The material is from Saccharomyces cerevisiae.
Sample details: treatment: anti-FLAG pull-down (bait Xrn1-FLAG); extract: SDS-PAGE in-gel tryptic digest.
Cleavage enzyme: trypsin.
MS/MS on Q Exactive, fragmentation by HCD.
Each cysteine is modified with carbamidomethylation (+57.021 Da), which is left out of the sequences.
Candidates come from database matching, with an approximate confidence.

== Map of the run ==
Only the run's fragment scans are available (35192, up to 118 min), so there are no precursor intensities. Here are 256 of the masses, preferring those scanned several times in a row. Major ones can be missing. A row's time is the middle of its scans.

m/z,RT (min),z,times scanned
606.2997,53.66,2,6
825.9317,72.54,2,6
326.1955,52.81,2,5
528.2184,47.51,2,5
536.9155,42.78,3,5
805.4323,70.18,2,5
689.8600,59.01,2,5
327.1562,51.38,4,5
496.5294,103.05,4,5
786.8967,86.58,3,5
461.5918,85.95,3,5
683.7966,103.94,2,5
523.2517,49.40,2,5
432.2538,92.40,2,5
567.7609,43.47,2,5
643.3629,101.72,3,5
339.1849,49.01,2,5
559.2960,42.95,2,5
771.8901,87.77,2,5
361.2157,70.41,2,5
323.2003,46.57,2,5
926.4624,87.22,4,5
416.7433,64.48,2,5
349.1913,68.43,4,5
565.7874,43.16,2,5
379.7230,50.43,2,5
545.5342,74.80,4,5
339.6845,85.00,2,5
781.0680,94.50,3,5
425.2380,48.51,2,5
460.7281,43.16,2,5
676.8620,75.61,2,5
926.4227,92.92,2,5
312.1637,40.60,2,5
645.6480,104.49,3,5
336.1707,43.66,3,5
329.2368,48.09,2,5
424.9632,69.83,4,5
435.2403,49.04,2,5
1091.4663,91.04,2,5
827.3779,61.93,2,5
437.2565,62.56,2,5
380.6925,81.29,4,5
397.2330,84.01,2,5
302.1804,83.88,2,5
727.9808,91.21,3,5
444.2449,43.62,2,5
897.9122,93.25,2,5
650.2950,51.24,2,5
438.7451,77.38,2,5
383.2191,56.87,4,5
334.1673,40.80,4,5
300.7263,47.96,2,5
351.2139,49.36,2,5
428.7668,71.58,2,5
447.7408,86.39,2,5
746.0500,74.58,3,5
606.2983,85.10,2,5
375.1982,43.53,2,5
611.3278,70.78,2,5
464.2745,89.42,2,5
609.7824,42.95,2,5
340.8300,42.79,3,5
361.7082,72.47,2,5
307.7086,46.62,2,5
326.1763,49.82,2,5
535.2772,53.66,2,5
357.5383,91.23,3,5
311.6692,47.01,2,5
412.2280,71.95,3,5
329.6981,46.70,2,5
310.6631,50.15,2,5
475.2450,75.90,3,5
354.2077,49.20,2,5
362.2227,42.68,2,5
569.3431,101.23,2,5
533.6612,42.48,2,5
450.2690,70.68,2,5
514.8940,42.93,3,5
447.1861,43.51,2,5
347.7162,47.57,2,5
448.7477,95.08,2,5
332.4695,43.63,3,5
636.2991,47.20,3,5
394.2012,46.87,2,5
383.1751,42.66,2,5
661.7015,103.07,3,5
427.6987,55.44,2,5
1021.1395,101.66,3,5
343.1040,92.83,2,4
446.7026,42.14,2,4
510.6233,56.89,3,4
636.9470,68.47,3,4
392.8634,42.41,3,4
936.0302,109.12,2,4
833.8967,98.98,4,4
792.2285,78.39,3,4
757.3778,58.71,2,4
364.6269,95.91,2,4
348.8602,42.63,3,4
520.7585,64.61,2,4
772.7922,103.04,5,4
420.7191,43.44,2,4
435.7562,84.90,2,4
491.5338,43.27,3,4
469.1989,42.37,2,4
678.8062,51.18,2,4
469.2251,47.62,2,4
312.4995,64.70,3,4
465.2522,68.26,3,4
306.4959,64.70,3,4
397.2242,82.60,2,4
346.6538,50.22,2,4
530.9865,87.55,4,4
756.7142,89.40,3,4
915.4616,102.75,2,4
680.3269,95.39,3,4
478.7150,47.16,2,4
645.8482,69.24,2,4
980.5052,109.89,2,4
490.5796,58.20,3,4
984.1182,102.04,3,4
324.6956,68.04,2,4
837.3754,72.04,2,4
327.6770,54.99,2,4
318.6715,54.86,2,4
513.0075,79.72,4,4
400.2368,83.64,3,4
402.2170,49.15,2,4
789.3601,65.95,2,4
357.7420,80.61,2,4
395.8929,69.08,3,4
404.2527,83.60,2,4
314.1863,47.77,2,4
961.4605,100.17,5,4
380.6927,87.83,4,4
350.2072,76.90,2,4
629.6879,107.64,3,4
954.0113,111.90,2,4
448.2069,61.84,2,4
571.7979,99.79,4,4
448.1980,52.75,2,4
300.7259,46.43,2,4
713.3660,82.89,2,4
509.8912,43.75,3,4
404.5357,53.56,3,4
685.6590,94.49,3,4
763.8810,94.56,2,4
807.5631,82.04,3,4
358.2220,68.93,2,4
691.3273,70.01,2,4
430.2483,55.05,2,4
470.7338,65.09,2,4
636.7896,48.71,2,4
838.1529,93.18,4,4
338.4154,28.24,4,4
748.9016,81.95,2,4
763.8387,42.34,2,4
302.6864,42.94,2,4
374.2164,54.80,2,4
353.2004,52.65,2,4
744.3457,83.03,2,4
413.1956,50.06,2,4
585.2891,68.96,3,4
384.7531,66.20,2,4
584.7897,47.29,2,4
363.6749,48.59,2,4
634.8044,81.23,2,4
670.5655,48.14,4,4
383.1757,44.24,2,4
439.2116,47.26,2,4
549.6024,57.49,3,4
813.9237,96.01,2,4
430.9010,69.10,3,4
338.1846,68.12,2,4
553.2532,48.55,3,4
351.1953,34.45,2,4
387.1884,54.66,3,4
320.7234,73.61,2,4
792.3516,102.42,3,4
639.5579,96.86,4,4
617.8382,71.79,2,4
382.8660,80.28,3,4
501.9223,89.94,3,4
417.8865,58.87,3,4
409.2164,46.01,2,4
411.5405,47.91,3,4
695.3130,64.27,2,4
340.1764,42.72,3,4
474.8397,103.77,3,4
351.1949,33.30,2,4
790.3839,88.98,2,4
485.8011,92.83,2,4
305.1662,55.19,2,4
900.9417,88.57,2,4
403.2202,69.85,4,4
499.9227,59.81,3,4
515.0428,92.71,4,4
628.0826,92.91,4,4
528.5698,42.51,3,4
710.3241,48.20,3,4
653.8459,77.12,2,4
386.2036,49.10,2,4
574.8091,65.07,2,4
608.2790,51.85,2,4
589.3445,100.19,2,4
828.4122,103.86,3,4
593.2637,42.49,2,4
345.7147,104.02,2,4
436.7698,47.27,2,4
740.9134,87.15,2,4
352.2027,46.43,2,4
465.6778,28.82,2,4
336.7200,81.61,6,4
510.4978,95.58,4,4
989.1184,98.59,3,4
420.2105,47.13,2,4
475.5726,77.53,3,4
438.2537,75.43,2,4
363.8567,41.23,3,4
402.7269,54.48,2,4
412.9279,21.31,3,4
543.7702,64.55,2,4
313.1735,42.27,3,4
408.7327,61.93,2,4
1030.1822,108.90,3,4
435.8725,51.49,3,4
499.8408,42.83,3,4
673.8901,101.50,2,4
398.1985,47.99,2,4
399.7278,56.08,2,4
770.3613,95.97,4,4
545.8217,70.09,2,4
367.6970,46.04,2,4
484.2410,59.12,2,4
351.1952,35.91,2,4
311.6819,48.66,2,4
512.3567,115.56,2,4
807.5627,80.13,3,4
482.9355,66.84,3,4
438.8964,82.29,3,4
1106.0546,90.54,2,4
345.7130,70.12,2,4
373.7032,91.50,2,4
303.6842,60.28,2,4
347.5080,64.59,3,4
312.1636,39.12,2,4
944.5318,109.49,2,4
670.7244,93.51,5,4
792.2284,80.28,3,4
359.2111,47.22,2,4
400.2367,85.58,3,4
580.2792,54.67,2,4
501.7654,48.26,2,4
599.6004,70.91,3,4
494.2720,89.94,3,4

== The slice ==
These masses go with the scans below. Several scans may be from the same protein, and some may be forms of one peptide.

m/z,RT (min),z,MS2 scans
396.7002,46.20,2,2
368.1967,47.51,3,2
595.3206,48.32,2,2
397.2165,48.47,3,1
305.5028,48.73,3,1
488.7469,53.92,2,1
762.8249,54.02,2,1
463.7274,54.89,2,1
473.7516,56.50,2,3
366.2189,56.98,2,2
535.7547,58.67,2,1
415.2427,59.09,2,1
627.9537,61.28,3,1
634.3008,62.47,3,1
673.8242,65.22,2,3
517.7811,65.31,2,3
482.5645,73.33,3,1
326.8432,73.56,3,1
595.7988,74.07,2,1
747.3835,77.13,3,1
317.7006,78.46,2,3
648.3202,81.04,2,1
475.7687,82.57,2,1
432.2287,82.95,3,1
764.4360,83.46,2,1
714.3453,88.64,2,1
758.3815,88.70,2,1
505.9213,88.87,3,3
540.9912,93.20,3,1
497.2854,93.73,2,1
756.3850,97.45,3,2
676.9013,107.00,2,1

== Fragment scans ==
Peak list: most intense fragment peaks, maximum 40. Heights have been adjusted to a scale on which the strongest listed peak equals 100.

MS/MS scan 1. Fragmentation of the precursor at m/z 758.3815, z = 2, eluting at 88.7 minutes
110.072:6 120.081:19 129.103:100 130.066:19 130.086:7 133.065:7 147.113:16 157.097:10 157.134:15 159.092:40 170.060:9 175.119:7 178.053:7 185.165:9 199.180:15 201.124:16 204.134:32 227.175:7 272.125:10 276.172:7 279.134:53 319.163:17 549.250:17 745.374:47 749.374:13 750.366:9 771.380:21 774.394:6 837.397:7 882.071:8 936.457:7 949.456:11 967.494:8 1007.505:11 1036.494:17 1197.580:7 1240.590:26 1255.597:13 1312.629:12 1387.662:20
Assignment: KFGFSGFPVTEDGK [near certain]
Fragment assignments:
Imm-F	120.081
y1-H2O	129.103
y1-NH3	130.086
y1	147.113
internal VT	201.124
y2	204.134
b2	276.172
y3	319.163
y5	549.250
y7	745.374
p-H2O²⁺	749.374
b7	771.380
y9	949.456
b9	967.494
y10	1036.494
b11	1197.580
y12	1240.590
b12	1312.629
y13	1387.662

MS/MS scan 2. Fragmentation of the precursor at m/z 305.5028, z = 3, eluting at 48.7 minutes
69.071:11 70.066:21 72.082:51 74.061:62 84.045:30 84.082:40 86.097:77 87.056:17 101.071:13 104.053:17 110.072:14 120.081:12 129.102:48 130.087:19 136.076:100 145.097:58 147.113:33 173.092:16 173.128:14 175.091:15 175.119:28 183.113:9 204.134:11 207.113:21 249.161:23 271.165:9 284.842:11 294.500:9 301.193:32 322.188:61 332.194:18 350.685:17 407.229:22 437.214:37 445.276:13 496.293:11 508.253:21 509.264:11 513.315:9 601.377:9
Assignment: TLHELSSK [very likely]
Fragment assignments:
y1²⁺	74.061
Imm-E-H2O	84.045
Imm-K-NH3	84.082
Imm-L/I	86.097
Imm-H	110.072
y1-H2O	129.102
y1-NH3	130.087
y1	147.113
y6²⁺	350.685
y7²⁺	407.229

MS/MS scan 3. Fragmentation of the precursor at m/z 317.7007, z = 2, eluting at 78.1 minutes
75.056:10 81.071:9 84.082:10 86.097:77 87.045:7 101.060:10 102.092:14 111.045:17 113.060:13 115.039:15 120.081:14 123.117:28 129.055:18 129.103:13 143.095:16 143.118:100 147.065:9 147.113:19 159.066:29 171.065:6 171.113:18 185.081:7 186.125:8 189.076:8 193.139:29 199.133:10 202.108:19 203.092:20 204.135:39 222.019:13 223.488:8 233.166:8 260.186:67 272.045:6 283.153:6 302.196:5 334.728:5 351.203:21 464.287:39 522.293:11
Assignment: no confident match

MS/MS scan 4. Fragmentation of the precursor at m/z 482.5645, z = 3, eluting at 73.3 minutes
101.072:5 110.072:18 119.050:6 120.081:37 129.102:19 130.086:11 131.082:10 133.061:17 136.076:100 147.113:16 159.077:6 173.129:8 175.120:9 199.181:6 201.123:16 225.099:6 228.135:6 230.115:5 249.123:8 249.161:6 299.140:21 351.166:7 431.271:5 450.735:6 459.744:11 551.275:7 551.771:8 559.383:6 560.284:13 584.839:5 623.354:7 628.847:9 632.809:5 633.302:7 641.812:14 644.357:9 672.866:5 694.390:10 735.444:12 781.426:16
Assignment: YYSNHSATSIFR [near certain]
Fragment assignments:
Imm-H	110.072
Imm-F	120.081
internal SA-CO	131.082
Imm-Y	136.076
internal SA	159.077
internal SI-CO	173.129
y1	175.120
internal SI	201.123
internal HS	225.099
a2	299.140
y8-H2O²⁺	450.735
y8²⁺	459.744
y10-H2O²⁺	551.275
y10-NH3²⁺	551.771
y10²⁺	560.284
y5	623.354
y11-H2O²⁺	632.809
y11-NH3²⁺	633.302
y11²⁺	641.812
y6	694.390
y7	781.426

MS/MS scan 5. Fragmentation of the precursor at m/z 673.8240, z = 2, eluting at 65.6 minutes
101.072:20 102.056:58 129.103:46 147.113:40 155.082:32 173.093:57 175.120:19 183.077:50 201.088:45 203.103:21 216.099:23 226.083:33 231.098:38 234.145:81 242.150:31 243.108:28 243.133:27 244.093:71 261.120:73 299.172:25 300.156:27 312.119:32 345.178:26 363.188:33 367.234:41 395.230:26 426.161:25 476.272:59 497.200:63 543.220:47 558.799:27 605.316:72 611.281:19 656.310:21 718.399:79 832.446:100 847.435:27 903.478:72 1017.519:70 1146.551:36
Assignment: EAENANLELESK [near certain]
Fragment assignments:
a1	102.056
y1-H2O	129.103
y1	147.113
a2	173.093
b2-H2O	183.077
b2	201.088
internal EN-CO	216.099
internal EN-H2O	226.083
y2	234.145
internal LE	243.133
internal EN	244.093
internal ANL	299.172
b3-H2O	312.119
y3-H2O	345.178
y3	363.188
b4-H2O	426.161
y4	476.272
b5-H2O	497.200
y5	605.316
y6	718.399
y7	832.446
y8	903.478
y9	1017.519

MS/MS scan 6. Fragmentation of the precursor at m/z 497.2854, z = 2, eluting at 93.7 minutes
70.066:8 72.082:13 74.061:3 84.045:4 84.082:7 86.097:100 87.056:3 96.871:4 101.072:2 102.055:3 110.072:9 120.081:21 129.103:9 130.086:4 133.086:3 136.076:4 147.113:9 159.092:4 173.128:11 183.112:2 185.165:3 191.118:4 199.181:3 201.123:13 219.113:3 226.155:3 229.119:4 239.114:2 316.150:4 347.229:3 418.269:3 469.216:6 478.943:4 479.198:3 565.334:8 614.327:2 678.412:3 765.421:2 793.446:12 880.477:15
Assignment: LSDIFASIK [near certain]
Fragment assignments:
Imm-K-NH3	84.082
Imm-L/I	86.097
Imm-F	120.081
y1-H2O	129.103
y1-NH3	130.086
y1	147.113
a2	173.128
b2-H2O	183.112
internal FA-CO	191.118
b2	201.123
internal FA	219.113
internal DI	229.119
b3	316.150
y3	347.229
y4	418.269
y5	565.334
y6	678.412
y7	793.446
y8	880.477

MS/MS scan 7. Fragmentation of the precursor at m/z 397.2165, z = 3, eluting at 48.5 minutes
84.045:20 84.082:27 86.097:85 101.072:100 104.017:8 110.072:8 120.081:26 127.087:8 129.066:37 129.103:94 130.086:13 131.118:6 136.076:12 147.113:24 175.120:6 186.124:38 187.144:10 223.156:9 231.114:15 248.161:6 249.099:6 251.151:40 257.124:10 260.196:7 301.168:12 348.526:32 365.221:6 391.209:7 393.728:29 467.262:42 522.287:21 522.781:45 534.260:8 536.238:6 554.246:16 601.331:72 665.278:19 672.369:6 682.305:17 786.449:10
Assignment: GAQFGKPQQTK [near certain]
Fragment assignments:
Imm-Q-NH3	84.045
Imm-K-NH3	84.082
a2	101.072
Imm-F	120.081
b2	129.066
y1-H2O	129.103
y1-NH3	130.086
y1	147.113
internal GK	186.124
y2	248.161
b3	257.124
y5²⁺	301.168
y6²⁺	365.221
p-H2O³⁺	391.209
y7²⁺	393.728
y8²⁺	467.262
y9-H2O²⁺	522.287
y9-NH3²⁺	522.781
y5	601.331
y7	786.449

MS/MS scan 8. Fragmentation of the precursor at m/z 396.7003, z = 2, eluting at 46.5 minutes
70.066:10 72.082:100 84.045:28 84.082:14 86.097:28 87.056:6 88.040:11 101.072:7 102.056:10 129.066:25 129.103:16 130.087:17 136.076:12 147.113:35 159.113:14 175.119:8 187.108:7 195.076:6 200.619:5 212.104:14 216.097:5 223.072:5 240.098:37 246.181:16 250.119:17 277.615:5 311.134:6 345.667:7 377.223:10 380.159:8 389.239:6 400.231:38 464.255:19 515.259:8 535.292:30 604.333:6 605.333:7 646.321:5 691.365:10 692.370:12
Assignment: EQASMVK [near certain]
Fragment assignments:
Imm-V	72.082
Imm-E-H2O	84.045
Imm-K-NH3	84.082
Imm-Q	101.072
a1	102.056
y1-H2O	129.103
y1-NH3	130.087
y1	147.113
b2-H2O	240.098
y2	246.181
b3-H2O	311.134
y3	377.223
y4	464.255
y5	535.292
y6-NH3	646.321

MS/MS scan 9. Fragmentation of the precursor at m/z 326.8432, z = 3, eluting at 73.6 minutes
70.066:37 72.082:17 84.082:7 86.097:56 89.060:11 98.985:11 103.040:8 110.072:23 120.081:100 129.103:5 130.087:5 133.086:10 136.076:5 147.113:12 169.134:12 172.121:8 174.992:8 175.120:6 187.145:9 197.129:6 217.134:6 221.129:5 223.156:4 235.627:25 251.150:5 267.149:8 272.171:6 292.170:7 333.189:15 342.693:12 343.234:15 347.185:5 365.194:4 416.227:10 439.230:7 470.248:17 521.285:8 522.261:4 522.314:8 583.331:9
Assignment: FFTLHGTR [near certain]
Fragment assignments:
Imm-L/I	86.097
Imm-H	110.072
Imm-F	120.081
y1	175.120
internal LH-CO	223.156
y4²⁺	235.627
internal LH	251.150
a2	267.149
y5²⁺	292.170
y3	333.189
y6²⁺	342.693
y7²⁺	416.227
y4	470.248
y5	583.331

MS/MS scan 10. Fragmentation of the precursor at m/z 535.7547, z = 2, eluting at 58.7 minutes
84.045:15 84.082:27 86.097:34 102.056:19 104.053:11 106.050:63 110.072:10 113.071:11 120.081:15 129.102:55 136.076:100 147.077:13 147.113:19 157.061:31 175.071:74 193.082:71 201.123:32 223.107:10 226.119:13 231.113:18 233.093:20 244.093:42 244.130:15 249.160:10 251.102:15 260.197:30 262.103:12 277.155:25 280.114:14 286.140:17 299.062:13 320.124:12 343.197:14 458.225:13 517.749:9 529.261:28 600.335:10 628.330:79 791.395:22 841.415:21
Assignment: DKVDAVYSSS [near certain]
Fragment assignments:
Imm-K-NH3	84.082
y1	106.050
Imm-Y	136.076
y2-H2O	175.071
y2	193.082
internal YS-CO	223.107
b2-H2O	226.119
internal YS-H2O	233.093
b2	244.130
internal YS	251.102
y3-H2O	262.103
y3	280.114
internal VDA	286.140
b3	343.197
b4	458.225
b5	529.261
a6	600.335
b6	628.330
b7	791.395

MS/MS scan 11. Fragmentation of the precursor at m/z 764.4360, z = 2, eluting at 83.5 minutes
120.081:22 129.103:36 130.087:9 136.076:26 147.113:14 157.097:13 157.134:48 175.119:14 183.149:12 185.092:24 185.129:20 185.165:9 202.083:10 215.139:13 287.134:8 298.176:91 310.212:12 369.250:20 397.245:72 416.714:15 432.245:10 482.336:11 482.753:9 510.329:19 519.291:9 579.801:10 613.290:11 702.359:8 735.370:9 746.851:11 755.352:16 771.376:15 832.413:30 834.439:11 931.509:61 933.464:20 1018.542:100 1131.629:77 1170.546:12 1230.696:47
Assignment: SPIVISPTTTVGEVK [near certain]
Fragment assignments:
y1-H2O	129.103
y1-NH3	130.087
y1	147.113
a2	157.097
b2	185.092
b3	298.176
internal PIV	310.212
a4	369.250
b4	397.245
y4	432.245
a5	482.336
b5	510.329
y9	931.509
y10	1018.542
y11	1131.629
y12	1230.696

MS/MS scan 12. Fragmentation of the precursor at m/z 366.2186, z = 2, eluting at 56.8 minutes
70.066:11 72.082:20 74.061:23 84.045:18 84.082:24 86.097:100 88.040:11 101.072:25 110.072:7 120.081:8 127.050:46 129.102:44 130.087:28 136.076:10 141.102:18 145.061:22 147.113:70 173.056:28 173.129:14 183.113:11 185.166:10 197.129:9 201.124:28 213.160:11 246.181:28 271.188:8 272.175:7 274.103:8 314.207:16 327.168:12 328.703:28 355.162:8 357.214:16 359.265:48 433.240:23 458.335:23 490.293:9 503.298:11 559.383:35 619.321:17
Assignment: GDTVLVK [near certain]
Fragment assignments:
Imm-V	72.082
Imm-T	74.061
Imm-K-NH3	84.082
Imm-L/I	86.097
Imm-D	88.040
y1-H2O	129.102
y1-NH3	130.087
a2	145.061
y1	147.113
b2	173.056
internal TV-CO	173.129
internal TV-H2O	183.113
internal VL-CO	185.166
internal TV	201.124
internal VL	213.160
y2	246.181
y5-H2O²⁺	271.188
b3	274.103
internal TVL	314.207
y6-H2O²⁺	328.703
b4-H2O	355.162
p-H2O²⁺	357.214
y3	359.265
y4	458.335
y5	559.383

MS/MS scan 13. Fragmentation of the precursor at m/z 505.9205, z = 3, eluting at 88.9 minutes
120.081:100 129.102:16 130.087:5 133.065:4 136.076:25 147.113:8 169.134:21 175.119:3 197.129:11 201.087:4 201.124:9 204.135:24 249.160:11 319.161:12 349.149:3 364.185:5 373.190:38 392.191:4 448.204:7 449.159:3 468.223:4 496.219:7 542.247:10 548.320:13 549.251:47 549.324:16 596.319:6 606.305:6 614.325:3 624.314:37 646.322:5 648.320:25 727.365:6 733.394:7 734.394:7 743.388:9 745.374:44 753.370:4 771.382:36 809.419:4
The same neutral mass as scan 1, at another charge and at about the same time. Shared peaks include scan 1's b7, y1, y2, y3, y5 and y7.
Assignment: KFGFSGFPVTEDGK [near certain]
Fragment assignments:
Imm-F	120.081
y1-H2O	129.102
y1-NH3	130.087
y1	147.113
internal PV-CO	169.134
internal PV	197.129
internal VT	201.124
y2	204.135
y3	319.161
internal GFSG	349.149
y7-H2O²⁺	364.185
y7²⁺	373.190
y4	448.204
internal PVTED	542.247
y5	549.251
a6	596.319
b6-H2O	606.305
b6	624.314
y6	648.320
y7-H2O	727.365
a7	743.388
y7	745.374
b7-H2O	753.370
b7	771.382

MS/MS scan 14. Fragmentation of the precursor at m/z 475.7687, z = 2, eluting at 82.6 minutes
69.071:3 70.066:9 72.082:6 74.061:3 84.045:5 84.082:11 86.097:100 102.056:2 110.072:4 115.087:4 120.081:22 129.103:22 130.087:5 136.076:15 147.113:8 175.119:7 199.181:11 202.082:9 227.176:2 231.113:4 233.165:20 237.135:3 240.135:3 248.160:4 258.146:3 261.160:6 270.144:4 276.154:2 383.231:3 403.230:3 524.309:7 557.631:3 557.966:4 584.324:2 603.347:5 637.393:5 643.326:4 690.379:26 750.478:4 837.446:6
Assignment: IFSSIIDR [near certain]
Fragment assignments:
Imm-L/I	86.097
Imm-F	120.081
y1	175.119
internal II-CO	199.181
internal II	227.176
a2	233.165
b2	261.160
y3	403.230
y5	603.347
y6	690.379
y7	837.446

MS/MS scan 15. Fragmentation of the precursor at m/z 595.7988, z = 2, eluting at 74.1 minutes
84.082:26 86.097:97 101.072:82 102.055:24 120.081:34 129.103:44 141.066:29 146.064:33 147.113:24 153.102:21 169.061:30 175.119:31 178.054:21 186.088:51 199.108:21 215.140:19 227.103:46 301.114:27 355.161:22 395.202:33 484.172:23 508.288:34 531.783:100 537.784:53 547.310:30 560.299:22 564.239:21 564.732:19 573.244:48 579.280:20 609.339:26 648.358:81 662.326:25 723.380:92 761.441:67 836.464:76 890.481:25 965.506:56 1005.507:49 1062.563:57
Assignment: ANDELTSLAEK [near certain]
Fragment assignments:
Imm-K-NH3	84.082
Imm-L/I	86.097
Imm-E	102.055
y1-H2O	129.103
y1	147.113
b2-NH3	169.061
b2	186.088
b3	301.114
y5	547.310
y6	648.358
y7	761.441
y8	890.481
y9	1005.507

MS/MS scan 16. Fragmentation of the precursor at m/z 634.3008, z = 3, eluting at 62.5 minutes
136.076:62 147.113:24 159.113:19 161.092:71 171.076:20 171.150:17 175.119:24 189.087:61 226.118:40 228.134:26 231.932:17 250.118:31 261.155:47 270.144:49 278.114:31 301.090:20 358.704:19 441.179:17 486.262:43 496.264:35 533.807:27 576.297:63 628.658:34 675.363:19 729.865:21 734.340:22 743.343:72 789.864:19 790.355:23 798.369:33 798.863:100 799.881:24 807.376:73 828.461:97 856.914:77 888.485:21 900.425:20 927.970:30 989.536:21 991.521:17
Assignment: TSVQEDDHTNVVSEVNK [near certain]
Fragment assignments:
y1	147.113
a2	161.092
b2-H2O	171.076
b2	189.087
internal VQ	228.134
y2	261.155
b3-H2O	270.144
y9-H2O²⁺	486.262
y5	576.297
y6	675.363
y13-H2O²⁺	734.340
y13²⁺	743.343
y14-H2O²⁺	798.369
y14-NH3²⁺	798.863
y14²⁺	807.376
y15²⁺	856.914
y8	888.485
y16²⁺	900.425
y9	989.536

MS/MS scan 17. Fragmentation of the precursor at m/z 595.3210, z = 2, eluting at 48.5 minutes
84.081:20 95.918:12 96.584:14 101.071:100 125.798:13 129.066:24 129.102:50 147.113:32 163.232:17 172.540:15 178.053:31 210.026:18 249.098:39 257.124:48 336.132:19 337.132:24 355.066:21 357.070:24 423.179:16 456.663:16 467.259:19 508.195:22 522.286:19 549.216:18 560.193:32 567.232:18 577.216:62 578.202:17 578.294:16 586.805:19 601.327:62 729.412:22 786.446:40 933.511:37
Same neutral mass as scan 7, in a different charge state and at about the same time. Recurring here: that scan's b2, b3, y1, y5, y7 and y8²⁺.
Assignment: GAQFGKPQQTK [near certain]
Fragment assignments:
Imm-K-NH3	84.081
a2	101.071
b2	129.066
y1-H2O	129.102
y1	147.113
b3	257.124
y8²⁺	467.259
y9-H2O²⁺	522.286
p-NH3²⁺	586.805
y5	601.327
y6	729.412
y7	786.446
y8	933.511

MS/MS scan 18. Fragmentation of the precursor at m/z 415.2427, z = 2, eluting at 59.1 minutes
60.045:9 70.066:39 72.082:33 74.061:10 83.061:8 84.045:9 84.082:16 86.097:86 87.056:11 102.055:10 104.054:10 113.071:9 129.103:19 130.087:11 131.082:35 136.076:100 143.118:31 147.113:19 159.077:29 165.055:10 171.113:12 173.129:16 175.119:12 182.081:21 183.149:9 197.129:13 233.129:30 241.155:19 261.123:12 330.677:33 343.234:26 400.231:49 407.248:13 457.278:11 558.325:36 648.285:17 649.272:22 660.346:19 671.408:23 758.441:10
Assignment: ASLTNPVK [near certain]
Fragment assignments:
Imm-S	60.045
Imm-P	70.066
Imm-V	72.082
Imm-T	74.061
Imm-K-NH3	84.082
Imm-L/I	86.097
Imm-N	87.056
y1-H2O	129.103
y1-NH3	130.087
a2	131.082
y1	147.113
b2	159.077
y3	343.234
y4	457.278
y5	558.325
y6	671.408
y7	758.441

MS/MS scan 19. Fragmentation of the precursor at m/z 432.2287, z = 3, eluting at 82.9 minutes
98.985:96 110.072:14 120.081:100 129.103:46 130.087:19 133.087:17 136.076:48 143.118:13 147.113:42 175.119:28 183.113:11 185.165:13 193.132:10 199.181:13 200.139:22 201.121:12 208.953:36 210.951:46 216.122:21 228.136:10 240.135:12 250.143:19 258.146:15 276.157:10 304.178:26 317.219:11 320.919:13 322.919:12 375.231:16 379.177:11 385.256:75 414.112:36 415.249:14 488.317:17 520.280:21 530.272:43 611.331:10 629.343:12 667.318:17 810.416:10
Assignment: NIEKDYFPLR [very likely]
Fragment assignments:
Imm-F	120.081
Imm-Y	136.076
y1	175.119
y3²⁺	193.132
a2	200.139
b2	228.136
y3	385.256
y6	810.416
Likely co-fragmented peptide: RFPEVM[Oxidation]MLEK (3+), giving y1 147.113, y2 276.157, b2 304.178, y4 520.280, b4 530.272, b5 629.343, y5 667.318

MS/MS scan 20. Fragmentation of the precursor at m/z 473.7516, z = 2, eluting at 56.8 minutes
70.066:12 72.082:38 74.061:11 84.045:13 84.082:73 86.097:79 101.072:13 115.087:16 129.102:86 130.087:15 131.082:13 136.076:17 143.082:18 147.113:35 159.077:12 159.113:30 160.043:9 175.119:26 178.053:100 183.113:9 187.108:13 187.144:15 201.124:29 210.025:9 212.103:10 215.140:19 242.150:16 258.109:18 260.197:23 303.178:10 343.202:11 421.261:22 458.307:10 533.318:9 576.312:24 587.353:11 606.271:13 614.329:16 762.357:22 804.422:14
Assignment: AADISNVTR [near certain]
Fragment assignments:
Imm-V	72.082
Imm-T	74.061
Imm-L/I	86.097
a2	115.087
b2	143.082
y1	175.119
b3	258.109
y5	576.312
y7	804.422

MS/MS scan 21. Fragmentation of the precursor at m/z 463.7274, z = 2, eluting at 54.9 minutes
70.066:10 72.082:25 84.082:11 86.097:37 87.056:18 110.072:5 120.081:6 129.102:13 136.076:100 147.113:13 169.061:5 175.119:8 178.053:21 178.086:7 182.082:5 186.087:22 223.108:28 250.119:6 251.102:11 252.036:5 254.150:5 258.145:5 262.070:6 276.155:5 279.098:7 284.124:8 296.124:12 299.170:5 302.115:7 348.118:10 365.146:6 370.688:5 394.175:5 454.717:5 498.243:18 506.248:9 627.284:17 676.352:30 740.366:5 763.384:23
Assignment: YSGITEEK [near certain]
Fragment assignments:
Imm-K-NH3	84.082
Imm-L/I	86.097
y1-H2O	129.102
Imm-Y	136.076
y1	147.113
a2	223.108
b2	251.102
y2-H2O	258.145
y2	276.155
y4	506.248
y6	676.352
y7	763.384

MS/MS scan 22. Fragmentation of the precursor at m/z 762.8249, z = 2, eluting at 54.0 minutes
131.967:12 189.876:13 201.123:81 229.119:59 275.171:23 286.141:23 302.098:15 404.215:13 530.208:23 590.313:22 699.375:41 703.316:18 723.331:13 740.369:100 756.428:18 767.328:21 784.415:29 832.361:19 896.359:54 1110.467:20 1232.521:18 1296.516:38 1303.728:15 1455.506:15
Assignment: VEGEDVEM[Oxidation]TDEGAK [near certain]
Fragment assignments:
a2	201.123
b2	229.119
y3	275.171
b3	286.141
internal GED	302.098
y4	404.215
b5	530.208
y7	767.328
y8	896.359
y10	1110.467
y12	1296.516

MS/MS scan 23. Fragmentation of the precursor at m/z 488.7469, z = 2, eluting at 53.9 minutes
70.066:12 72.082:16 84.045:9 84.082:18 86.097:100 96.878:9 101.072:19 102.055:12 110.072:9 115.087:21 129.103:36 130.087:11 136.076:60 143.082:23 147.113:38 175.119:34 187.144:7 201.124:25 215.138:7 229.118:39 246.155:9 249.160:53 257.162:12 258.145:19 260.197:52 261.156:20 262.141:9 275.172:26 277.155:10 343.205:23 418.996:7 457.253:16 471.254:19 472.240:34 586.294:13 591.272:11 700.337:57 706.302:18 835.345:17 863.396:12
Assignment: LYNENPAR [near certain]
Fragment assignments:
Imm-P	70.066
Imm-E-H2O	84.045
Imm-L/I	86.097
Imm-E	102.055
Imm-Y	136.076
y1	175.119
y2	246.155
a2	249.160
b2	277.155
y3	343.205
y4	457.253
y5	586.294
y6	700.337
y7	863.396

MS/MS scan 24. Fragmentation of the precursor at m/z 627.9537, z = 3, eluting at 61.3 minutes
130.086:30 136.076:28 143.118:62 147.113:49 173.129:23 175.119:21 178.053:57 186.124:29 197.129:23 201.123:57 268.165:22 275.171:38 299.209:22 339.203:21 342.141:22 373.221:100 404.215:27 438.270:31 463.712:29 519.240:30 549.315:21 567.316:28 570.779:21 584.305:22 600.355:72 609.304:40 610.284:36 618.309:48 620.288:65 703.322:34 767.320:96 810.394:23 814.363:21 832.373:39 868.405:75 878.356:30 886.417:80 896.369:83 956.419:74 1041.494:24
Assignment: EVKVEGEDVEM[Oxidation]TDEGAK via the M+1 peak [near certain]
Fragment assignments:
y1-NH3	130.086
y1	147.113
a2	201.123
y3	275.171
b3-H2O	339.203
y4	404.215
b4-H2O	438.270
y5	519.240
b5-H2O	567.316
y6	620.288
y7-CH4SO	703.322
y7	767.320
y8-CH4SO	832.373
b8-H2O	868.405
y8-H2O	878.356
b8	886.417
y8	896.369

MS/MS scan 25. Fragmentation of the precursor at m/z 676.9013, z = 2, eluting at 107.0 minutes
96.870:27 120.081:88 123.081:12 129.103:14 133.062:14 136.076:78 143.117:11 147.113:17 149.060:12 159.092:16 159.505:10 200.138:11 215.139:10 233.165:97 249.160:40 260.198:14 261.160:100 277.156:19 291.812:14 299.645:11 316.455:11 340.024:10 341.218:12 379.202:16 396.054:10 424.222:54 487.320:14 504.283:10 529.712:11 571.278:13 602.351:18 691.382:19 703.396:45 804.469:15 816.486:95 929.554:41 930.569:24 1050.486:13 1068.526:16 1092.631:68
Assignment: LFYILTDNILK [very likely]
Fragment assignments:
Imm-F	120.081
y1-H2O	129.103
Imm-Y	136.076
y1	147.113
internal LT	215.139
a2	233.165
internal YI-CO	249.160
y2	260.198
b2	261.160
internal YI	277.156
internal NIL	341.218
b3	424.222
y4	487.320
y5	602.351
y6	703.396
y7	816.486
y8	929.554
y9	1092.631

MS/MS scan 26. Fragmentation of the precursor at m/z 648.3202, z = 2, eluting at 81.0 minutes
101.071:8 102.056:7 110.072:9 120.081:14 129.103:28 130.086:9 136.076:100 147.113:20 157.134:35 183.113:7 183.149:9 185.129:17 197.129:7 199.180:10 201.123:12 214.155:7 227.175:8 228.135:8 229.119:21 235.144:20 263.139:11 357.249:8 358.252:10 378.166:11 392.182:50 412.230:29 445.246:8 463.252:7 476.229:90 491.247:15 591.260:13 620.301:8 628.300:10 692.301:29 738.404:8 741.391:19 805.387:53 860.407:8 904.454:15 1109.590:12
Assignment: LDYVLTDPGM[Oxidation]R [near certain]
Fragment assignments:
Imm-Y	136.076
a2	201.123
b2	229.119
internal YV-CO	235.144
internal YV	263.139
internal DYV	378.166
b3	392.182
y4-CH4SO	412.230
a4	463.252
y4	476.229
b4	491.247
y5	591.260
y6	692.301
y7-CH4SO	741.391
y7	805.387
y8	904.454

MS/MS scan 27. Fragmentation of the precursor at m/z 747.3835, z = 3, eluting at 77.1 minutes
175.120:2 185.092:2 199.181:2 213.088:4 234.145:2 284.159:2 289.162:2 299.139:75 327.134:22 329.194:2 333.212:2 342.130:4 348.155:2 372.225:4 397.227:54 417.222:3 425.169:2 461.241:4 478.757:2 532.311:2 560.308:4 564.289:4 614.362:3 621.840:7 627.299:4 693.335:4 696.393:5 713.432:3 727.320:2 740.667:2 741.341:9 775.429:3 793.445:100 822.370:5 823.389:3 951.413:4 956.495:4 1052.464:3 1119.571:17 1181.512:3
Assignment: unidentified

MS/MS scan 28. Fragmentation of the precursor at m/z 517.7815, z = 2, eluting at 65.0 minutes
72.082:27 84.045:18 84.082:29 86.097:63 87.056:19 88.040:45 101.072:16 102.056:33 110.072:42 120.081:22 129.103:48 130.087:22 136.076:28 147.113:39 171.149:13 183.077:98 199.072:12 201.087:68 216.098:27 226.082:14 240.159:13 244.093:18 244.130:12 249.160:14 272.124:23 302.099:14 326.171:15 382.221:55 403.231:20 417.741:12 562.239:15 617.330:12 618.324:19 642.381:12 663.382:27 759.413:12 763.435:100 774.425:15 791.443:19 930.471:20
Assignment: [Acetyl]-SAAPLDYKK [very likely]
Fragment assignments:
Imm-K-NH3	84.082
Imm-L/I	86.097
Imm-D	88.040
a1	102.056
y1-H2O	129.103
y1-NH3	130.087
Imm-Y	136.076
y1	147.113
b2-H2O	183.077
b2	201.087
a3	244.130
b3	272.124
internal PLD	326.171
y6²⁺	382.221
y7²⁺	417.741
internal PLDYK	617.330
y6	763.435

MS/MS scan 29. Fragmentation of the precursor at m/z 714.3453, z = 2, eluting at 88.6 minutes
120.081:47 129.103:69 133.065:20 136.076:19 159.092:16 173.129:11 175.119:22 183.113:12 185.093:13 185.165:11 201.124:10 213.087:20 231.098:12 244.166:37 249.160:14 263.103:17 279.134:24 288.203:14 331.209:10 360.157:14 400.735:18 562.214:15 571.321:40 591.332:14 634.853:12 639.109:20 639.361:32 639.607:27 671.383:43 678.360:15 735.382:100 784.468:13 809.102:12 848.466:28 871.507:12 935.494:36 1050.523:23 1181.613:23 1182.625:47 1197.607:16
Assignment: ETFDSLGSLM[Oxidation]GVR [near certain]
Fragment assignments:
Imm-F	120.081
y1	175.119
b2-H2O	213.087
b2	231.098
y3	331.209
b3-H2O	360.157
b5-H2O	562.214
y5	591.332
y7-CH4SO	671.383
y6	678.360
y7	735.382
y8-CH4SO	784.468
y8	848.466
y9	935.494
y10	1050.523

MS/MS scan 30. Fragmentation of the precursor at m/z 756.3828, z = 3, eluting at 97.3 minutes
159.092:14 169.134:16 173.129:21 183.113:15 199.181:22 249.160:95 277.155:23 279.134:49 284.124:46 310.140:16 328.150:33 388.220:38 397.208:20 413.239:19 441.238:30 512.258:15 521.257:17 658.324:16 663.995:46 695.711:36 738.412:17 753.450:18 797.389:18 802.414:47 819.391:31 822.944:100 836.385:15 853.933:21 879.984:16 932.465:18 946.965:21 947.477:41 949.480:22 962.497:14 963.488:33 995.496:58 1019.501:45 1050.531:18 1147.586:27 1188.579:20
Assignment: YIPGEIASTFHTFPVM[Oxidation]APGSK via the M+1 peak [very likely]
Fragment assignments:
a2	249.160
b2	277.155
internal PGE	284.124
y4	388.220
internal IPGE	397.208
internal PVM[Oxidation]AP	512.258
y19³⁺	663.995
y8-CH4SO	738.412
y15²⁺	797.389
y8	802.414
y16²⁺	853.933
b9	932.465
y18²⁺	946.965
y9	949.480
y19-CH4SO²⁺	963.488
y19²⁺	995.496
y10	1050.531

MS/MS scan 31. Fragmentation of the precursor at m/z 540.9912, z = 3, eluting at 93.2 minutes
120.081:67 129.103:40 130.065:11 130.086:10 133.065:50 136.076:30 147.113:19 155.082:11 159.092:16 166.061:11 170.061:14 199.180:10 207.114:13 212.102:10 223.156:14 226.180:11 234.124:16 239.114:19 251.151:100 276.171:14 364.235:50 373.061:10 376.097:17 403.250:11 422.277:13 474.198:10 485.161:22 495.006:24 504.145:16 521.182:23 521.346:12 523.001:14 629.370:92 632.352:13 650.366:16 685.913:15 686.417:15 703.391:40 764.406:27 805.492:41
Assignment: LHIPGGGALGNLVFKK [near certain]
Fragment assignments:
Imm-F	120.081
y1-H2O	129.103
y1-NH3	130.086
y1	147.113
internal PG	155.082
internal PGG	212.102
a2	223.156
b2	251.151
internal FK	276.171
b3	364.235
y7²⁺	403.250
y3	422.277
y4	521.346
y13²⁺	629.370
b7	632.352
y14²⁺	685.913
y14²⁺ 13C	686.417
b8	703.391
y7	805.492

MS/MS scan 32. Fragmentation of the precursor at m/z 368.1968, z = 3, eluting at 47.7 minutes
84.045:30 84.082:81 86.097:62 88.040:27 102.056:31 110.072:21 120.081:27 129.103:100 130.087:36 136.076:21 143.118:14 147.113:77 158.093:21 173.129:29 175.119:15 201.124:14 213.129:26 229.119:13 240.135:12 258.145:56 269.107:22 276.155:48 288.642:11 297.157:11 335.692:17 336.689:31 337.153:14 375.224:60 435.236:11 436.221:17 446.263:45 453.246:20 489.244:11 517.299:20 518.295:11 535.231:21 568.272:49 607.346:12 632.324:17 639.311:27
Assignment: ENKVDAAVEK [near certain]
Fragment assignments:
Imm-E-H2O	84.045
Imm-K-NH3	84.082
Imm-D	88.040
a1	102.056
y1-H2O	129.103
y1-NH3	130.087
y1	147.113
internal VE-CO	201.124
internal VE	229.119
y2-H2O	258.145
y2	276.155
y3	375.224
y4	446.263
b4-H2O	453.246
y5	517.299
b5-H2O	568.272
y6	632.324
b6-H2O	639.311

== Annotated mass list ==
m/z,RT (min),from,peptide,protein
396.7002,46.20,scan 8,EQASMVK,IMD4
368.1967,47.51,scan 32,ENKVDAAVEK,TIF3
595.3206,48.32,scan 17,GAQFGKPQQTK,TIF3
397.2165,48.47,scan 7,GAQFGKPQQTK,TIF3
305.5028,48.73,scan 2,TLHELSSK,SST2
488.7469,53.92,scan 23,LYNENPAR,ABP140
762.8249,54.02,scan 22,VEGEDVEM[Oxidation]TDEGAK,CDC48
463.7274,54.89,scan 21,YSGITEEK,RNH70
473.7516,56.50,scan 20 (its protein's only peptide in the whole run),AADISNVTR,PDE2 (rests on one peptide)
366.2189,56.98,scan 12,GDTVLVK,CDC48
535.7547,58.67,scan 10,DKVDAVYSSS,FAA1
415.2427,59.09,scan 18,ASLTNPVK,RRP3
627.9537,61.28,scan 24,EVKVEGEDVEM[Oxidation]TDEGAK via the M+1 peak,CDC48
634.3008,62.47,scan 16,TSVQEDDHTNVVSEVNK,RNH70
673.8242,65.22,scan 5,EAENANLELESK,NOB1
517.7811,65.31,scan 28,[Acetyl]-SAAPLDYKK,IMD4
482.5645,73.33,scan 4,YYSNHSATSIFR,SPB4
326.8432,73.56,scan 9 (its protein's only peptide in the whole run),FFTLHGTR,BOI1 (or a close relative) (rests on one peptide)
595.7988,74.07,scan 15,ANDELTSLAEK,RRP3
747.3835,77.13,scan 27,unknown,-
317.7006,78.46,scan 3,unknown,-
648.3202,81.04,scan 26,LDYVLTDPGM[Oxidation]R,SST2
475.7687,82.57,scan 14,IFSSIIDR,NMD5
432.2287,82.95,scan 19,NIEKDYFPLR,STT4
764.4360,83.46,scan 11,SPIVISPTTTVGEVK,IMD4
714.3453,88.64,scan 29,ETFDSLGSLM[Oxidation]GVR,RRP3
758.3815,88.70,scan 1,KFGFSGFPVTEDGK,IMD4
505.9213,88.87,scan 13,KFGFSGFPVTEDGK,IMD4
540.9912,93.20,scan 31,LHIPGGGALGNLVFKK,FAA1
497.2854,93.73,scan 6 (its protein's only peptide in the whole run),LSDIFASIK,UBP15 (rests on one peptide)
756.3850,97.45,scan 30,YIPGEIASTFHTFPVM[Oxidation]APGSK via the M+1 peak,RNH70
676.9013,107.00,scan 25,LFYILTDNILK,DOP1

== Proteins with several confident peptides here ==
- Scans 1, 8, 11, 13 and 28: 4 peptides of Inosine-5'-monophosphate dehydrogenase 4 (IMD4, P50094). These scans cover residues 2-10, 107-113, 125-139 and 144-157 of its 524 residues.
- Scans 2 and 26: 2 peptides of Protein SST2 (SST2, P11972). These scans cover residues 7-14 and 421-431 of its 698 residues.
- Scans 7, 17 and 32: 2 peptides of Eukaryotic translation initiation factor 4B (TIF3, P34167). These scans cover residues 347-357 and 405-414 of its 436 residues.
- Scans 10 and 31: 2 peptides of Long-chain-fatty-acid--CoA ligase 1 (FAA1, P30624). These scans cover residues 403-418 and 691-700 of its 700 residues.
- Scans 12, 22 and 24: 3 peptides of Cell division control protein 48 (CDC48, P25694). These scans cover residues 64-70 and 724-740 of its 835 residues.
- Scans 15, 18 and 29: 3 peptides of ATP-dependent rRNA helicase RRP3 (RRP3, P38712). These scans cover residues 12-22, 167-179 and 276-283 of its 501 residues.
- Scans 16, 21 and 30: 3 peptides of RNA exonuclease 1 (RNH70, P53331). These scans cover residues 26-42, 129-149 and 272-279 of its 553 residues.